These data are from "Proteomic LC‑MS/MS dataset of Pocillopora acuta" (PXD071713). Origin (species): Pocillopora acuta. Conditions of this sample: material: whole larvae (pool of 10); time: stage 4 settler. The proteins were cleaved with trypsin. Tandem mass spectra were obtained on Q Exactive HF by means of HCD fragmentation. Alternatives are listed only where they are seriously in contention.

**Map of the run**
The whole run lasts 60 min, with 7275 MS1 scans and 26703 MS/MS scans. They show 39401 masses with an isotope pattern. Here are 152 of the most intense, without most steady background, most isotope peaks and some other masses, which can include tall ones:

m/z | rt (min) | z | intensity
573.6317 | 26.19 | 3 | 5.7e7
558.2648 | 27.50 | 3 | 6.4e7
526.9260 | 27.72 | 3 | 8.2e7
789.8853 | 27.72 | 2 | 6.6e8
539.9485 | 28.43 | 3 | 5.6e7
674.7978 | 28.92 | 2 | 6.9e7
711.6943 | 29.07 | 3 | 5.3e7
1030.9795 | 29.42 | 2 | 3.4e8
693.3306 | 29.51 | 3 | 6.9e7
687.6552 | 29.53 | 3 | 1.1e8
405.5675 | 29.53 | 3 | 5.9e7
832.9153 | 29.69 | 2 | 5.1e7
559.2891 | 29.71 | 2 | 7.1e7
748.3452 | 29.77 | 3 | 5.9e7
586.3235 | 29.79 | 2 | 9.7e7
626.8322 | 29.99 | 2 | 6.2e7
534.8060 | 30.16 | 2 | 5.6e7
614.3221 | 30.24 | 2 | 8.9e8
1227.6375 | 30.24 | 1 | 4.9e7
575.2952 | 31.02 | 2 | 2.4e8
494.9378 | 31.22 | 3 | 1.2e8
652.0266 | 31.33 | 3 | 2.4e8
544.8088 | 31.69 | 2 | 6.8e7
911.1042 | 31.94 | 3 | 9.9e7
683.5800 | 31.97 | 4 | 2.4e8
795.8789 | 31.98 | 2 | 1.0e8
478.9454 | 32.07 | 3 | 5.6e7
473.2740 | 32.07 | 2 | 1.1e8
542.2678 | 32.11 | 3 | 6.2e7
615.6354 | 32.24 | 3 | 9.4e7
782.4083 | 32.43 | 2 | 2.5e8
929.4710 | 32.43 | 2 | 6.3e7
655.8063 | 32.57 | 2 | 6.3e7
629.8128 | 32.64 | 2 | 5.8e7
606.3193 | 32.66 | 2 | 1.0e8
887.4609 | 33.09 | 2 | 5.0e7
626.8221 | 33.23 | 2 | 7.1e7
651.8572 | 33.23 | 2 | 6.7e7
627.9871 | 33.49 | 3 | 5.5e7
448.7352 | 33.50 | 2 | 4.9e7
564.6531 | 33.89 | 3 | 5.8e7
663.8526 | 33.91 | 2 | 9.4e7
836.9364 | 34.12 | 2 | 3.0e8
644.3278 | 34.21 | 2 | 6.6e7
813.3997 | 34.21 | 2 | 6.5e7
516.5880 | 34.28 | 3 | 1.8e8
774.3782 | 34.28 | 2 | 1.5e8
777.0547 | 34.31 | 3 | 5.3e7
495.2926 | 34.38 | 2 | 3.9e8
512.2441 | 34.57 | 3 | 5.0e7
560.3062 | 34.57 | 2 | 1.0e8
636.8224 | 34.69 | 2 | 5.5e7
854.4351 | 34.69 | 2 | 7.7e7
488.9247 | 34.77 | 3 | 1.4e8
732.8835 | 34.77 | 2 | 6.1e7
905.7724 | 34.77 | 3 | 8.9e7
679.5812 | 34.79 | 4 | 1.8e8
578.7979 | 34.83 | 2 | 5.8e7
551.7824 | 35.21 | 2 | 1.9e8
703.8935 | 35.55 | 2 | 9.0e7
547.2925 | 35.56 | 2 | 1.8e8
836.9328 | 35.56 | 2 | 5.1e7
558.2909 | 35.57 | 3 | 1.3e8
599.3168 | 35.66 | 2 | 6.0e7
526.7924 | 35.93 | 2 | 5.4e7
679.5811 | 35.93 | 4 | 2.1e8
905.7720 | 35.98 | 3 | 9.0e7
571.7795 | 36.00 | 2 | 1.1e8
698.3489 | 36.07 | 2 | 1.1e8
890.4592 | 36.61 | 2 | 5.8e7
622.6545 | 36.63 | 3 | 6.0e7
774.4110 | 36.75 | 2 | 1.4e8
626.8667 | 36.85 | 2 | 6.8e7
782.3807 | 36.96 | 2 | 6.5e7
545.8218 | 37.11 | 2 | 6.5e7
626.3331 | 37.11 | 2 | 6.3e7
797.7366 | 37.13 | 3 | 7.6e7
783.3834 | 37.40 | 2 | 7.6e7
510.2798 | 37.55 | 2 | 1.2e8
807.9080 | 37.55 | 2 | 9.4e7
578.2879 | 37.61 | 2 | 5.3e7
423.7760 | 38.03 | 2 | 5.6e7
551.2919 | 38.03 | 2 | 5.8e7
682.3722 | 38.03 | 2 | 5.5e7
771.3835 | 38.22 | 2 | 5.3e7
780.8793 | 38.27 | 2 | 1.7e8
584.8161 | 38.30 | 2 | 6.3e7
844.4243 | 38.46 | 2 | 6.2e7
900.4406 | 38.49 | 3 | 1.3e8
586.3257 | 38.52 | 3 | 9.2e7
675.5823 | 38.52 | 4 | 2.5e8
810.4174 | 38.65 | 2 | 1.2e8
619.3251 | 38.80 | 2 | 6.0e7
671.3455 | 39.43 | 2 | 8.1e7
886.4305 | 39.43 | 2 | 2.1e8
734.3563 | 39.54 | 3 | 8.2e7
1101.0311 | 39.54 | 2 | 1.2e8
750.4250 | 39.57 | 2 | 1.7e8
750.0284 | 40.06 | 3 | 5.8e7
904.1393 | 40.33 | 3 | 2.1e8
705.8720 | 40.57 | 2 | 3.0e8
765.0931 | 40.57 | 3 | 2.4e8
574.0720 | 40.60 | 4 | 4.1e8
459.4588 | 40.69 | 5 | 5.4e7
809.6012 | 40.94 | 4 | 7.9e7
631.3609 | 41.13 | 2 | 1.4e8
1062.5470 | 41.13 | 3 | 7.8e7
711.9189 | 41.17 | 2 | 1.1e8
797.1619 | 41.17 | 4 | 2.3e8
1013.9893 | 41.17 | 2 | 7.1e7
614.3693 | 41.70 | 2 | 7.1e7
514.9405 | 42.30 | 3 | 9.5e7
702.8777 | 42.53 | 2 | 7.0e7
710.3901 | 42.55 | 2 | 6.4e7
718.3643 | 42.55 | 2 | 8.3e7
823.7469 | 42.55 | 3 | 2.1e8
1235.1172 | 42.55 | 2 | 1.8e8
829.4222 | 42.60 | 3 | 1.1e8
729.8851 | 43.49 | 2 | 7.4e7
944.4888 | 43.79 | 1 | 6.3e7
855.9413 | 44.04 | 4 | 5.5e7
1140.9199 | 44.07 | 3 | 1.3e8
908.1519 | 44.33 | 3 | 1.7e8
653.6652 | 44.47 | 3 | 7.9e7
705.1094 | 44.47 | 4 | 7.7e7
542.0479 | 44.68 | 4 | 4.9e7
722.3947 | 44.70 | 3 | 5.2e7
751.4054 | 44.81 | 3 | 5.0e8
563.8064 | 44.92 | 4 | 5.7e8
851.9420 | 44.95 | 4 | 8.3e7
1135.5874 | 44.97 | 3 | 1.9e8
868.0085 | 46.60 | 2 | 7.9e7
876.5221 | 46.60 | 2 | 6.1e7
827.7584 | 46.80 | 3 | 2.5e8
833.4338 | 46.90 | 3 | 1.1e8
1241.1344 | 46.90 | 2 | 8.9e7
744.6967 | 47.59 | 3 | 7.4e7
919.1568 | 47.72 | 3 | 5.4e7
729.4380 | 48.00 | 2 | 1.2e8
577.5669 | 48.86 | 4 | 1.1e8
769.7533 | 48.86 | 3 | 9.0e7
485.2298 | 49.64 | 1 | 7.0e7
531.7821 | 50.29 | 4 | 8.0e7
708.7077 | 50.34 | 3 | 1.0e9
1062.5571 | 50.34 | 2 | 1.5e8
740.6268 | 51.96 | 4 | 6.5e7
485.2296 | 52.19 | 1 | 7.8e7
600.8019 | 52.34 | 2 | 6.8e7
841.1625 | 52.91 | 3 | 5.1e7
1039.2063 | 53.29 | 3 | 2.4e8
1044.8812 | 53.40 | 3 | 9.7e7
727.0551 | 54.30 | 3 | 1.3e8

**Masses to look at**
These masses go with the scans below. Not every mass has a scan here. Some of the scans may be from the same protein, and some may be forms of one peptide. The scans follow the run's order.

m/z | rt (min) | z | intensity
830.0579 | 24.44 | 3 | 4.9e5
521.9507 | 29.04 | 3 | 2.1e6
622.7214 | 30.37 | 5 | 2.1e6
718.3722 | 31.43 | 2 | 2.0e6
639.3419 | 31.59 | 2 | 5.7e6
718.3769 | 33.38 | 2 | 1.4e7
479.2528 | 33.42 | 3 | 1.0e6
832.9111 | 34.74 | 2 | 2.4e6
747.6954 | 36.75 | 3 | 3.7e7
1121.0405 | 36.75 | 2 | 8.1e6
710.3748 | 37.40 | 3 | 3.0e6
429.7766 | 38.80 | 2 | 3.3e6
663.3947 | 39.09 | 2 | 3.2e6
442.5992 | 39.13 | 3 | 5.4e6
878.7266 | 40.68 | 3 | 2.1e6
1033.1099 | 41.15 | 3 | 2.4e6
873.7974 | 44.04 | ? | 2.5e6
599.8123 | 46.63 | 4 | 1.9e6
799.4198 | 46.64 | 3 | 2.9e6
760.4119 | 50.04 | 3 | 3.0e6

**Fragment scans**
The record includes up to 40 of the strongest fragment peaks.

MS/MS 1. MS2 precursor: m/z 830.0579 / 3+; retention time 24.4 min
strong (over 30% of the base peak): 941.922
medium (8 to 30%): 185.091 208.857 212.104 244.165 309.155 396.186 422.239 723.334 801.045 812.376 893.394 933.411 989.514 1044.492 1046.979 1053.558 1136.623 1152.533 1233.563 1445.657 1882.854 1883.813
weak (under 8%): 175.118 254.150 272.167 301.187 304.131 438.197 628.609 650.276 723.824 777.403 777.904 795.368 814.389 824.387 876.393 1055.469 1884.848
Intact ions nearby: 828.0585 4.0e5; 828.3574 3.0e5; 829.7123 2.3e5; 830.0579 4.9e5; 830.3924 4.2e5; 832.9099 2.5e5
Sequence: SPPNPLPPDQPDSNQDEKRDEL (90%)
Identified fragments: {"185.091": "b2", "212.104": "int(PN)", "254.150": "a3", "309.155": "int(PPN)", "396.186": "b4", "422.239": "int(PNPL)", "438.197": "int(PPDQ)", "650.276": "int(PPDQPD)", "723.334": "y12^2", "801.045": "y21^3", "824.387": "parent-17^3", "893.394": "y15^2", "933.411": "y16-17^2", "941.922": "y16^2", "1046.979": "y18^2", "1152.533": "y20^2", "1233.563": "y10", "1445.657": "y12", "1882.854": "y16"}

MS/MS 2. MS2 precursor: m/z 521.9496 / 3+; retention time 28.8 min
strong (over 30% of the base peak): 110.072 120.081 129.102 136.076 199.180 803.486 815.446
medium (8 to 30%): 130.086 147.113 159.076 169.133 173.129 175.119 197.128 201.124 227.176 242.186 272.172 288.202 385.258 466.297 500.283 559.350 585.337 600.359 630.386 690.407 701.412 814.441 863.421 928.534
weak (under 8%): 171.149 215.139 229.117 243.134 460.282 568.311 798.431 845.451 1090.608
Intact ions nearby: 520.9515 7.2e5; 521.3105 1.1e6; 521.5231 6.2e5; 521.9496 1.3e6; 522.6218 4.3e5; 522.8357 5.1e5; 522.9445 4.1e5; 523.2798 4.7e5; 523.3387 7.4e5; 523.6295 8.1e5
Sequence: KSALNAYDAAVEIAK (90%)
Identified fragments: {"129.102": "y1-18", "130.086": "y1-17", "136.076": "imm Y", "147.113": "y1", "201.124": "y2-17", "460.282": "y4", "559.350": "y5", "568.311": "b6-17", "585.337": "b6", "630.386": "y6", "701.412": "y7", "798.431": "y8-18", "863.421": "b8"}

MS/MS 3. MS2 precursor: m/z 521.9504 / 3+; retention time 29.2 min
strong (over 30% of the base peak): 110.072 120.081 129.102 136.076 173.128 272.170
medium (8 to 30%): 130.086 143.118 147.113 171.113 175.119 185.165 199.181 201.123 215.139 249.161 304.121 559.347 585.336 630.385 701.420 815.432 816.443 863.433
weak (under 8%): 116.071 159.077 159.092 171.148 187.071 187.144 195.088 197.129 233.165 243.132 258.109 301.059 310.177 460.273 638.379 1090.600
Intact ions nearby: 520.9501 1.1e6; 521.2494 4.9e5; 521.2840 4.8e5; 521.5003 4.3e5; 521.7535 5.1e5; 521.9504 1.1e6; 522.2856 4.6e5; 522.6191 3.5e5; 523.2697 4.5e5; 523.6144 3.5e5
The same precursor as scan 2 and at about the same time. Recurring here: scan 2's b6, b8, y1, y4, y5, y6 and y7.
Sequence: KSALNAYDAAVEIAK (99%)
Identified fragments: {"129.102": "y1-18", "130.086": "y1-17", "136.076": "imm Y", "147.113": "y1", "201.123": "y2-17", "258.109": "int(DAA)", "460.273": "y4", "559.347": "y5", "585.336": "b6", "630.385": "y6", "701.420": "y7", "816.443": "y8", "863.433": "b8"}

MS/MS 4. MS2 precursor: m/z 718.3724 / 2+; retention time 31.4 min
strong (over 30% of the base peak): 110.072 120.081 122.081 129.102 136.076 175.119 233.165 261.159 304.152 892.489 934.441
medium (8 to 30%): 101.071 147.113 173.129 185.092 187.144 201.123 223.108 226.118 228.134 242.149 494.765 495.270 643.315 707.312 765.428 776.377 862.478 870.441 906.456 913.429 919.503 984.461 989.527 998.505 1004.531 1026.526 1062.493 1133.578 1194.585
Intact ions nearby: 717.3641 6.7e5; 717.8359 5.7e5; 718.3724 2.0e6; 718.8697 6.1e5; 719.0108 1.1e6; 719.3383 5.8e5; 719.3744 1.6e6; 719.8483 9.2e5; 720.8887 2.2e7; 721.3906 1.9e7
Sequence: FLLQNIQQM(ox)ER (99%)
Identified fragments: {"101.071": "imm Q", "120.081": "imm F", "175.119": "y1", "233.165": "a2", "261.159": "b2", "643.315": "y5-64", "707.312": "y5", "870.441": "y7-64", "934.441": "y7", "998.505": "y8-64", "1062.493": "y8"}

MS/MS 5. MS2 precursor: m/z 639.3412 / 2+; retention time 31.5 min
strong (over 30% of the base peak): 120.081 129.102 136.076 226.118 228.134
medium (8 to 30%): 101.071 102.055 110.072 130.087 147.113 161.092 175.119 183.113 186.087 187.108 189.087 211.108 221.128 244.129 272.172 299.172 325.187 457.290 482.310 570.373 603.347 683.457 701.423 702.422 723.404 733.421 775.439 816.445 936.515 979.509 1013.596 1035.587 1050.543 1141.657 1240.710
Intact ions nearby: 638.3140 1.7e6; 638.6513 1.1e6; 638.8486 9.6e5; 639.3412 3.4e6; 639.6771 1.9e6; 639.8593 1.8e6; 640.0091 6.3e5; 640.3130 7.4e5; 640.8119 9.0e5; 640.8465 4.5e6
Against scan 2, this peptide measures about 286.16 Da lighter. Shared peaks include scan 2's y1 and y7. Moved by the same mass: scan 2's b6 to 299.172 (b3 here).
Sequence: LNAYDAAVEIAK (90%)
Identified fragments: {"102.055": "imm E", "129.102": "y1-18", "130.087": "y1-17", "136.076": "imm Y", "147.113": "y1", "211.108": "b2-17", "228.134": "b2", "299.172": "b3", "701.423": "y7", "816.445": "y8", "979.509": "y9", "1050.543": "y10"}

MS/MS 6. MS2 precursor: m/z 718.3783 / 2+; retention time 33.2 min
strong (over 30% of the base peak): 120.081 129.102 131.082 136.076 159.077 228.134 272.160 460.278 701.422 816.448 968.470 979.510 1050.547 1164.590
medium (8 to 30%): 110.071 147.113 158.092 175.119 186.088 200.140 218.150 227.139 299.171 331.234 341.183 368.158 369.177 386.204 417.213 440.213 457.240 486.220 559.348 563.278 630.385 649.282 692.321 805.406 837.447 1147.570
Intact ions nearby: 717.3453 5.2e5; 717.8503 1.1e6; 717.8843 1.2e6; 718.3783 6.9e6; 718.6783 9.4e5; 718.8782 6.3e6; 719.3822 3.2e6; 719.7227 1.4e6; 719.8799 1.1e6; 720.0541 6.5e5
Relative to scan 2, the neutral mass is about 128.08 Da lighter. The peaks in common include that scan's y1, y4, y5, y6 and y7. Shifted by that mass: that scan's b6 to 457.240 (b5 here).
Sequence: SALNAYDAAVEIAK (99%)
Identified fragments: {"129.102": "y1-18", "131.082": "a2", "136.076": "imm Y", "147.113": "y1", "158.092": "int(NA-28)", "159.077": "b2", "186.088": "int(NA)", "200.140": "y2-18", "218.150": "y2", "228.134": "int(LN)", "272.160": "b3", "299.171": "int(ALN)", "331.234": "y3", "369.177": "b4-17", "386.204": "b4", "440.213": "b5-17", "457.240": "b5", "460.278": "y4", "559.348": "y5", "630.385": "y6", "701.422": "y7", "816.448": "y8", "979.510": "y9", "1050.547": "y10", "1147.570": "y11-17", "1164.590": "y11"}

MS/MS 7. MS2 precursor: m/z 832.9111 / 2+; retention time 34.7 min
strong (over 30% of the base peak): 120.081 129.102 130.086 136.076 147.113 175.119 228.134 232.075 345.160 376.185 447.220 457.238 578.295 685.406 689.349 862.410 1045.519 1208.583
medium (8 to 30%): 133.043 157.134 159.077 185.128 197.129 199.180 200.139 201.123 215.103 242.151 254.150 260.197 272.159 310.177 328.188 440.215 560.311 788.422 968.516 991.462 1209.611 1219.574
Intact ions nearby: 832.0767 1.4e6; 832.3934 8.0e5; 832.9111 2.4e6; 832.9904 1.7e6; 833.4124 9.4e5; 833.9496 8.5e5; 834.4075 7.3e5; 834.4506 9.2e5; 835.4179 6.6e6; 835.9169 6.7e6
Relative to scan 6, this peptide measures about 229.07 Da heavier. The peaks in common include that scan's b2, b3 and b5. Shifted by that mass: that scan's y1 to 376.185 (y3 here), y2 to 447.220 (y4 here), y3 to 560.311 (y5 here), y4 to 689.349 (y6 here), y5 to 788.422 (y7 here).
Sequence: SALNAYDAAVEIAKDN (99%)
Identified fragments: {"136.076": "imm Y", "159.077": "b2", "242.151": "int(AAV)", "254.150": "b3-18", "272.159": "b3", "376.185": "y3", "440.215": "b5-17", "447.220": "y4", "457.238": "b5", "560.311": "y5", "689.349": "y6", "788.422": "y7", "1045.519": "y10", "1208.583": "y11"}

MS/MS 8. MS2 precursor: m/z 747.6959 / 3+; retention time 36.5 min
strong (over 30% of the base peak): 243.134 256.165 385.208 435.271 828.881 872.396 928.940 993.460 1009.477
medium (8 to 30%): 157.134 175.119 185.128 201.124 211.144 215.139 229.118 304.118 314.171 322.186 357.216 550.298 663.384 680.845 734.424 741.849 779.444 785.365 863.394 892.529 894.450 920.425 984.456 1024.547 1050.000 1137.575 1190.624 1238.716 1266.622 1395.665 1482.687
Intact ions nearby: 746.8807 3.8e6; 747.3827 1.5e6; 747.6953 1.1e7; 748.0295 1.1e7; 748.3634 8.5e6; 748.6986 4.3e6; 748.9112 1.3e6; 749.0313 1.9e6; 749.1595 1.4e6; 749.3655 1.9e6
Sequence: AAEILSEQ(deam)HPSEALAAVDC(cam)TK (30%); or AAIELSEQ(deam)HPSEALAAVDC(cam)TK (5%)
These differ by one swap of neighbours.
Identified fragments (first sequence): {"256.165": "int(ALA)", "314.171": "int(AEI)", "357.216": "a4", "385.208": "b4", "828.881": "y15^2", "863.394": "y16-18^2", "872.396": "y16^2", "920.425": "y17-17^2", "928.940": "y17^2", "1050.000": "y19^2"}

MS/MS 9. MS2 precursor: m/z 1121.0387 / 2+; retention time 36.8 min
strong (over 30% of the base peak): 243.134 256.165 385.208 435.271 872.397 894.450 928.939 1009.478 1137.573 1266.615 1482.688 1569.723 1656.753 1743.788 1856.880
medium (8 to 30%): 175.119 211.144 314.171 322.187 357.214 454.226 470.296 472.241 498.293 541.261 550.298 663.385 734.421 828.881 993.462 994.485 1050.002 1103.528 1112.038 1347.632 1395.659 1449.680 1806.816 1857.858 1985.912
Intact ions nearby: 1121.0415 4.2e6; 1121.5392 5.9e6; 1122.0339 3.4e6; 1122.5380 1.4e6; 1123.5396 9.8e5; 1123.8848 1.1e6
Sequence: unknown

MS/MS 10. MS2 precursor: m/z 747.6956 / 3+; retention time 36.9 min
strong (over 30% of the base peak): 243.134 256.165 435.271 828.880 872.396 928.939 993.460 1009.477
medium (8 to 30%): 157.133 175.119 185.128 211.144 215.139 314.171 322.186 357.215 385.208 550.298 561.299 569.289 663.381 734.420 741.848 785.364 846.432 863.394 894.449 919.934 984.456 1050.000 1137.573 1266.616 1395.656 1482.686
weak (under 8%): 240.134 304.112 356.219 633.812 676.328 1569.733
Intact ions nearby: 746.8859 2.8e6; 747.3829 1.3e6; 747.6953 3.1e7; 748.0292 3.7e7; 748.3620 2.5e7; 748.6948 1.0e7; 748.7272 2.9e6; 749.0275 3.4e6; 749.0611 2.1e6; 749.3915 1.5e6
Sequence: AAEILSEQ(deam)HPSEALAAVDC(cam)TK (35%); or AAIELSEQ(deam)HPSEALAAVDC(cam)TK (5%)
These differ by one swap of neighbours.
Identified fragments (first sequence): {"256.165": "int(ALA)", "314.171": "int(AEI)", "356.219": "int(EIL)", "357.215": "a4", "385.208": "b4", "569.289": "int(PSEALA)", "828.880": "y15^2", "863.394": "y16-18^2", "872.396": "y16^2", "919.934": "y17-18^2", "928.939": "y17^2", "1050.000": "y19^2"}

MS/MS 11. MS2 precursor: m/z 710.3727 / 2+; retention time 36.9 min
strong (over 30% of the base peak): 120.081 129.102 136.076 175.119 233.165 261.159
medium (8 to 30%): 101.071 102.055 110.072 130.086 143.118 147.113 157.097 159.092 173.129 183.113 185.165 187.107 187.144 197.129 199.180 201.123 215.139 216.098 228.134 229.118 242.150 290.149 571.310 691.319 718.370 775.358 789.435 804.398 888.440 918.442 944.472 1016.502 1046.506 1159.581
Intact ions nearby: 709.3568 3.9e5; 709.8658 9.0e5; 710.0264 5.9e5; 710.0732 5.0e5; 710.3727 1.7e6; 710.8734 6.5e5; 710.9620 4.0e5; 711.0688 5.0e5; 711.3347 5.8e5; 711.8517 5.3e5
Compared with scan 4, this peptide measures about 16.00 Da lighter. Shared peaks include that scan's b2 and y1. Shifted by that mass: that scan's y5 to 691.319, y7 to 918.442, y8 to 1046.506.
Sequence: FLLQNIQQMER (99%)
Identified fragments: {"101.071": "imm Q", "102.055": "imm E", "120.081": "imm F", "175.119": "y1", "228.134": "int(NI)", "233.165": "a2", "242.150": "int(LQ)", "261.159": "b2", "691.319": "y5", "804.398": "y6", "918.442": "y7", "1046.506": "y8", "1159.581": "y9"}

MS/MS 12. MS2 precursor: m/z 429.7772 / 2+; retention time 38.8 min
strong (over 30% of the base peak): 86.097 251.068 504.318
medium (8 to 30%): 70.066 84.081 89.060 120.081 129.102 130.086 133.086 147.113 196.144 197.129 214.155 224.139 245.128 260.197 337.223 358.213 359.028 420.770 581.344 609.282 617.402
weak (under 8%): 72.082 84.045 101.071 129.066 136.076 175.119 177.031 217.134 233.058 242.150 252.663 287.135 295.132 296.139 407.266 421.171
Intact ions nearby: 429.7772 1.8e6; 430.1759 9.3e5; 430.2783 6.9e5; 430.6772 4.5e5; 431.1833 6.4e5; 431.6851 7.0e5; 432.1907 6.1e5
Sequence: QIIPFLK (99%)
Identified fragments: {"70.066": "imm P", "84.045": "imm Q-17", "84.081": "imm K-17", "86.097": "imm L/I", "101.071": "a1", "120.081": "imm F", "129.102": "y1-18", "130.086": "y1-17", "147.113": "y1", "214.155": "a2", "217.134": "int(PF-28)", "224.139": "b2-18", "242.150": "b2", "245.128": "int(PF)", "252.663": "y4^2", "260.197": "y2", "337.223": "b3-18", "358.213": "int(IPF)", "407.266": "y3", "420.770": "parent-18^2", "504.318": "y4", "581.344": "b5-18", "617.402": "y5"}

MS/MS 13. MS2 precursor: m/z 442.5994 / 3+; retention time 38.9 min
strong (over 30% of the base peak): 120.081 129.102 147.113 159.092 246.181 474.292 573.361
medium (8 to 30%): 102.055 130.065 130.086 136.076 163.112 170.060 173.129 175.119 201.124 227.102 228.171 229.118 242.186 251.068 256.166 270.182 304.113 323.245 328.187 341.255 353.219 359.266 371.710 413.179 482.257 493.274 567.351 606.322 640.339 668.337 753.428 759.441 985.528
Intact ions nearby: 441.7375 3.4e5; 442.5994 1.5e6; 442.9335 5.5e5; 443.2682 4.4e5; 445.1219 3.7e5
Sequence: LKVPEWVDLVK (99%)
Identified fragments: {"102.055": "imm E", "129.102": "y1-18", "130.086": "y1-17", "147.113": "y1", "159.092": "imm W", "201.124": "int(DL-28)", "227.102": "int(PE)", "228.171": "y2-18", "229.118": "int(DL)", "242.186": "b2", "246.181": "y2", "323.245": "b3-18", "328.187": "int(VDL)", "341.255": "b3", "359.266": "y3", "371.710": "y6-17^2", "413.179": "int(PEW)", "474.292": "y4", "493.274": "y8^2", "567.351": "b5", "573.361": "y5", "753.428": "b6", "759.441": "y6", "985.528": "y8"}

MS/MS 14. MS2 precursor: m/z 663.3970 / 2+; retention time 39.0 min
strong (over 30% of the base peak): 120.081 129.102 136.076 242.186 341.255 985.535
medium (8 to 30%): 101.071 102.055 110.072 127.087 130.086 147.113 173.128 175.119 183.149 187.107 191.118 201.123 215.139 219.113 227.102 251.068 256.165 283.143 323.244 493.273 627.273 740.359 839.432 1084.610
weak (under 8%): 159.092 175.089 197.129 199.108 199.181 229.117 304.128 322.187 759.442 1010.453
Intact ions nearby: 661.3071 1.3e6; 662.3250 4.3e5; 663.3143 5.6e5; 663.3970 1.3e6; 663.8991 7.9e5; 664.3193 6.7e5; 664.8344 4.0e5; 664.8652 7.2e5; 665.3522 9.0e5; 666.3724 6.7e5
Same neutral mass as scan 13, in a different charge state and at about the same time. The peaks in common include scan 13's b2, b3, y1, y6, y8 and y8^2.
Sequence: LKVPEWVDLVK (90%)
Identified fragments: {"102.055": "imm E", "129.102": "y1-18", "130.086": "y1-17", "147.113": "y1", "159.092": "imm W", "242.186": "b2", "323.244": "b3-18", "341.255": "b3", "493.273": "y8^2", "627.273": "int(PEWVD)", "740.359": "int(PEWVDL)", "759.442": "y6", "985.535": "y8", "1084.610": "y9"}

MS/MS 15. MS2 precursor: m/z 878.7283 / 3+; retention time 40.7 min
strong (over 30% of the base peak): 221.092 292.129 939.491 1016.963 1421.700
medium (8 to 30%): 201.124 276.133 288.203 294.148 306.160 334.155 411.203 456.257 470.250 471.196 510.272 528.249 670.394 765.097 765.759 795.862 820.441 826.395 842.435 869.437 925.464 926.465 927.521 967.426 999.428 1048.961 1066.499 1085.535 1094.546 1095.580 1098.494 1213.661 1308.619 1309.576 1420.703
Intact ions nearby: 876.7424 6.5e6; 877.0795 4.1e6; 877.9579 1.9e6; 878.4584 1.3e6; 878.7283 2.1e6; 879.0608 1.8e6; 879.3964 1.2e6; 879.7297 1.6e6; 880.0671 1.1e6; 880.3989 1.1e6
Sequence: YGAFVVEYDGDRTEEDFLSFM(ox)K (90%)
Identified fragments: {"221.092": "b2", "276.133": "int(GAF)", "292.129": "b3", "294.148": "y2", "528.249": "y4", "795.862": "y13^2", "967.426": "y16-64^2", "999.428": "y16^2", "1016.963": "y17-64^2", "1048.961": "y17^2", "1066.499": "y18-64^2", "1098.494": "y18^2"}

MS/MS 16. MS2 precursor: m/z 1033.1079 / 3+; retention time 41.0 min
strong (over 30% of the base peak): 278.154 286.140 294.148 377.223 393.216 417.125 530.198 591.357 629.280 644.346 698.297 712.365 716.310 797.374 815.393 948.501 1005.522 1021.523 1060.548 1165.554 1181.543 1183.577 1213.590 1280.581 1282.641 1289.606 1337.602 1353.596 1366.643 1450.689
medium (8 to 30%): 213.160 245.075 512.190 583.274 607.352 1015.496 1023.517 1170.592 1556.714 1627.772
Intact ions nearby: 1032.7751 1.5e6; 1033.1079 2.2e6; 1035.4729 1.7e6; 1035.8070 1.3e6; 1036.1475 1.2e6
Sequence: LGDEDVSVYC(cam)SM(ox)SGELGDC(cam)GGGGWTLVMK isolated at M+2 (90%)
Identified fragments: {"213.160": "int(LV)", "245.075": "int(DE)", "278.154": "y2", "286.140": "b3", "377.223": "y3", "417.125": "int(GDED)", "591.357": "y5", "629.280": "b6", "698.297": "b7-18", "716.310": "b7", "797.374": "b8-18", "948.501": "y9", "1005.522": "y10", "1165.554": "y11", "1280.581": "y12", "1337.602": "y13", "1450.689": "y14"}

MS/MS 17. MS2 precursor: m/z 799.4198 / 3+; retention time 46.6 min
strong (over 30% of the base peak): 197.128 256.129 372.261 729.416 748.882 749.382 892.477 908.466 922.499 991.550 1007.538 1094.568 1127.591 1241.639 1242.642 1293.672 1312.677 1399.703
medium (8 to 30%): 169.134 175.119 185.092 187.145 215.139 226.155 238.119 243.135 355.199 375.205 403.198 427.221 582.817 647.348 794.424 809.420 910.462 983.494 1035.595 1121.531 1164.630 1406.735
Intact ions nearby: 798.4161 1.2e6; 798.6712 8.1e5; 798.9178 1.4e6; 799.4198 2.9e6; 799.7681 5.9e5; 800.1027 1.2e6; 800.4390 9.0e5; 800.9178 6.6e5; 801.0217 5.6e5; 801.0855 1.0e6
Sequence: LGLFLNFSVFHYEINDDPKK (90%)
Identified fragments: {"372.261": "y3", "892.477": "b8", "983.494": "y16^2", "991.550": "b9", "1121.531": "y9"}

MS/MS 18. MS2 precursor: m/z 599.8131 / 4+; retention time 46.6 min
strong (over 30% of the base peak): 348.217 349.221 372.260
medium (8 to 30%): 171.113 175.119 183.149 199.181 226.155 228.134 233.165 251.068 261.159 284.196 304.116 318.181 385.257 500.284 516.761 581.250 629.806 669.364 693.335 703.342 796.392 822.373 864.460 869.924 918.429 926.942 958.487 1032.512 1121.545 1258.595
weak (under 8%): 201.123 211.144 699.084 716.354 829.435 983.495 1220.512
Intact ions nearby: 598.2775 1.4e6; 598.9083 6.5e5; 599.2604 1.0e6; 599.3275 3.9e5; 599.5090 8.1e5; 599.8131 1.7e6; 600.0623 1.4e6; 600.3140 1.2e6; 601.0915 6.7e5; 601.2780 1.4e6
Same neutral mass as scan 17, at another charge and at about the same time. Recurring here: scan 17's y3, y9 and y16^2.
Sequence: LGLFLNFSVFHYEINDDPKK (99%)
Identified fragments: {"171.113": "b2", "284.196": "b3", "318.181": "int(GLF)", "372.260": "y3", "629.806": "y10^2", "703.342": "y11^2", "716.354": "y6", "796.392": "y13^2", "829.435": "y7", "869.924": "y14^2", "918.429": "y15-17^2", "926.942": "y15^2", "958.487": "y8", "983.495": "y16^2", "1121.545": "y9", "1258.595": "y10"}

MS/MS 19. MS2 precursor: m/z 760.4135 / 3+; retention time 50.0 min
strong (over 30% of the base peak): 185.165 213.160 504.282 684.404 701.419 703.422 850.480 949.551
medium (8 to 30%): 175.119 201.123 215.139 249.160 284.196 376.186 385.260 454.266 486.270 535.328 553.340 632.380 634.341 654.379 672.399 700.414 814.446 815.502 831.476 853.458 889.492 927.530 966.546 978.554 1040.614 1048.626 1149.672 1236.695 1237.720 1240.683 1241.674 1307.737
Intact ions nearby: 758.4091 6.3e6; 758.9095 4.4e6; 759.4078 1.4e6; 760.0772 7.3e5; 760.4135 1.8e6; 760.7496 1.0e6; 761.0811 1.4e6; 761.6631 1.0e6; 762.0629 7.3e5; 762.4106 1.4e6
Sequence: LGC(cam)PKPSLIFSTFFPALQGAK (90%)
Identified fragments: {"201.123": "y2-17", "684.404": "y7", "814.446": "y8-17", "831.476": "y8", "853.458": "b8", "966.546": "b9", "978.554": "y9"}

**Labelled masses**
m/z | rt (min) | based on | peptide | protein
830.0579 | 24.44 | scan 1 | SPPNPLPPDQPDSNQDEKRDEL | Thioredoxin domain-containing protein (A0A3M6TLX3)
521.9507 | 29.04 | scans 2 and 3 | KSALNAYDAAVEIAK | 14-3-3 domain-containing protein (A0A3M6TIB6)
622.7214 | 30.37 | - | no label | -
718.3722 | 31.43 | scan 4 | FLLQNIQQM(ox)ER | Isoleucine--tRNA ligase, cytoplasmic (A0AAU9WH07)
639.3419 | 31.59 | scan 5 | LNAYDAAVEIAK | 14-3-3 domain-containing protein (A0A3M6TIB6)
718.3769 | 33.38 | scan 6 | SALNAYDAAVEIAK | 14-3-3 domain-containing protein (A0A3M6TIB6)
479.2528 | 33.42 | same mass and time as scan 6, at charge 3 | SALNAYDAAVEIAK | 14-3-3 domain-containing protein (A0A3M6TIB6)
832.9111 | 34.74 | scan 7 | SALNAYDAAVEIAKDN | 14-3-3 domain-containing protein (A0A3M6TIB6)
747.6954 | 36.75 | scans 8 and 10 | AAEILSEQ(deam)HPSEALAAVDC(cam)TK (only a guess) | Thioredoxin domain-containing protein (A0A3M6TLX3), if the peptide is right
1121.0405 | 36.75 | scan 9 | no label | -
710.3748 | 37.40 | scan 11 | FLLQNIQQMER | Isoleucine--tRNA ligase, cytoplasmic (A0AAU9WH07)
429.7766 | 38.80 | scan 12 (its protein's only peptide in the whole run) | QIIPFLK | Palmitoyl-protein thioesterase 1 (A0A3M6U0P7) (rests on one peptide)
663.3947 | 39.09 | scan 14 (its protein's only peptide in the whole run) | LKVPEWVDLVK | 40S ribosomal protein S19 (A0A3M6V4U8) (rests on one peptide)
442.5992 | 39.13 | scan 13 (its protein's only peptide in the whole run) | LKVPEWVDLVK | 40S ribosomal protein S19 (A0A3M6V4U8) (rests on one peptide)
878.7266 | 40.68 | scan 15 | YGAFVVEYDGDRTEEDFLSFM(ox)K | Thioredoxin domain-containing protein (A0A3M6TLX3)
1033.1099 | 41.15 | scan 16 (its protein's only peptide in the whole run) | LGDEDVSVYC(cam)SM(ox)SGELGDC(cam)GGGGWTLVMK isolated at M+2 | Fibrinogen C-terminal domain-containing protein (A0AAU9X4E8) (rests on one peptide)
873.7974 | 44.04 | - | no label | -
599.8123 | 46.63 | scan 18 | LGLFLNFSVFHYEINDDPKK | 14-3-3 domain-containing protein (A0A3M6TIB6)
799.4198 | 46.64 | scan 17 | LGLFLNFSVFHYEINDDPKK | 14-3-3 domain-containing protein (A0A3M6TIB6)
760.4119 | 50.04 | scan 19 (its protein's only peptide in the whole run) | LGC(cam)PKPSLIFSTFFPALQGAK | Tryptophan--tRNA ligase, cytoplasmic (A0A3M6UUJ9) (rests on one peptide)

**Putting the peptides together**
- Scans 1 and 15: 2 peptides of Thioredoxin domain-containing protein (pdam_00004871, A0A3M6TLX3, Pocillopora damicornis). These scans cover residues 960-1003 of its 1003 residues. Scans 8 and 10 may belong here too.
- Scans 2, 3, 5, 6, 7, 17 and 18: 5 peptides of 14-3-3 domain-containing protein (pdam_00013984, A0A3M6TIB6, Pocillopora damicornis). These scans cover residues 153-169 and 178-197 of its 261 residues.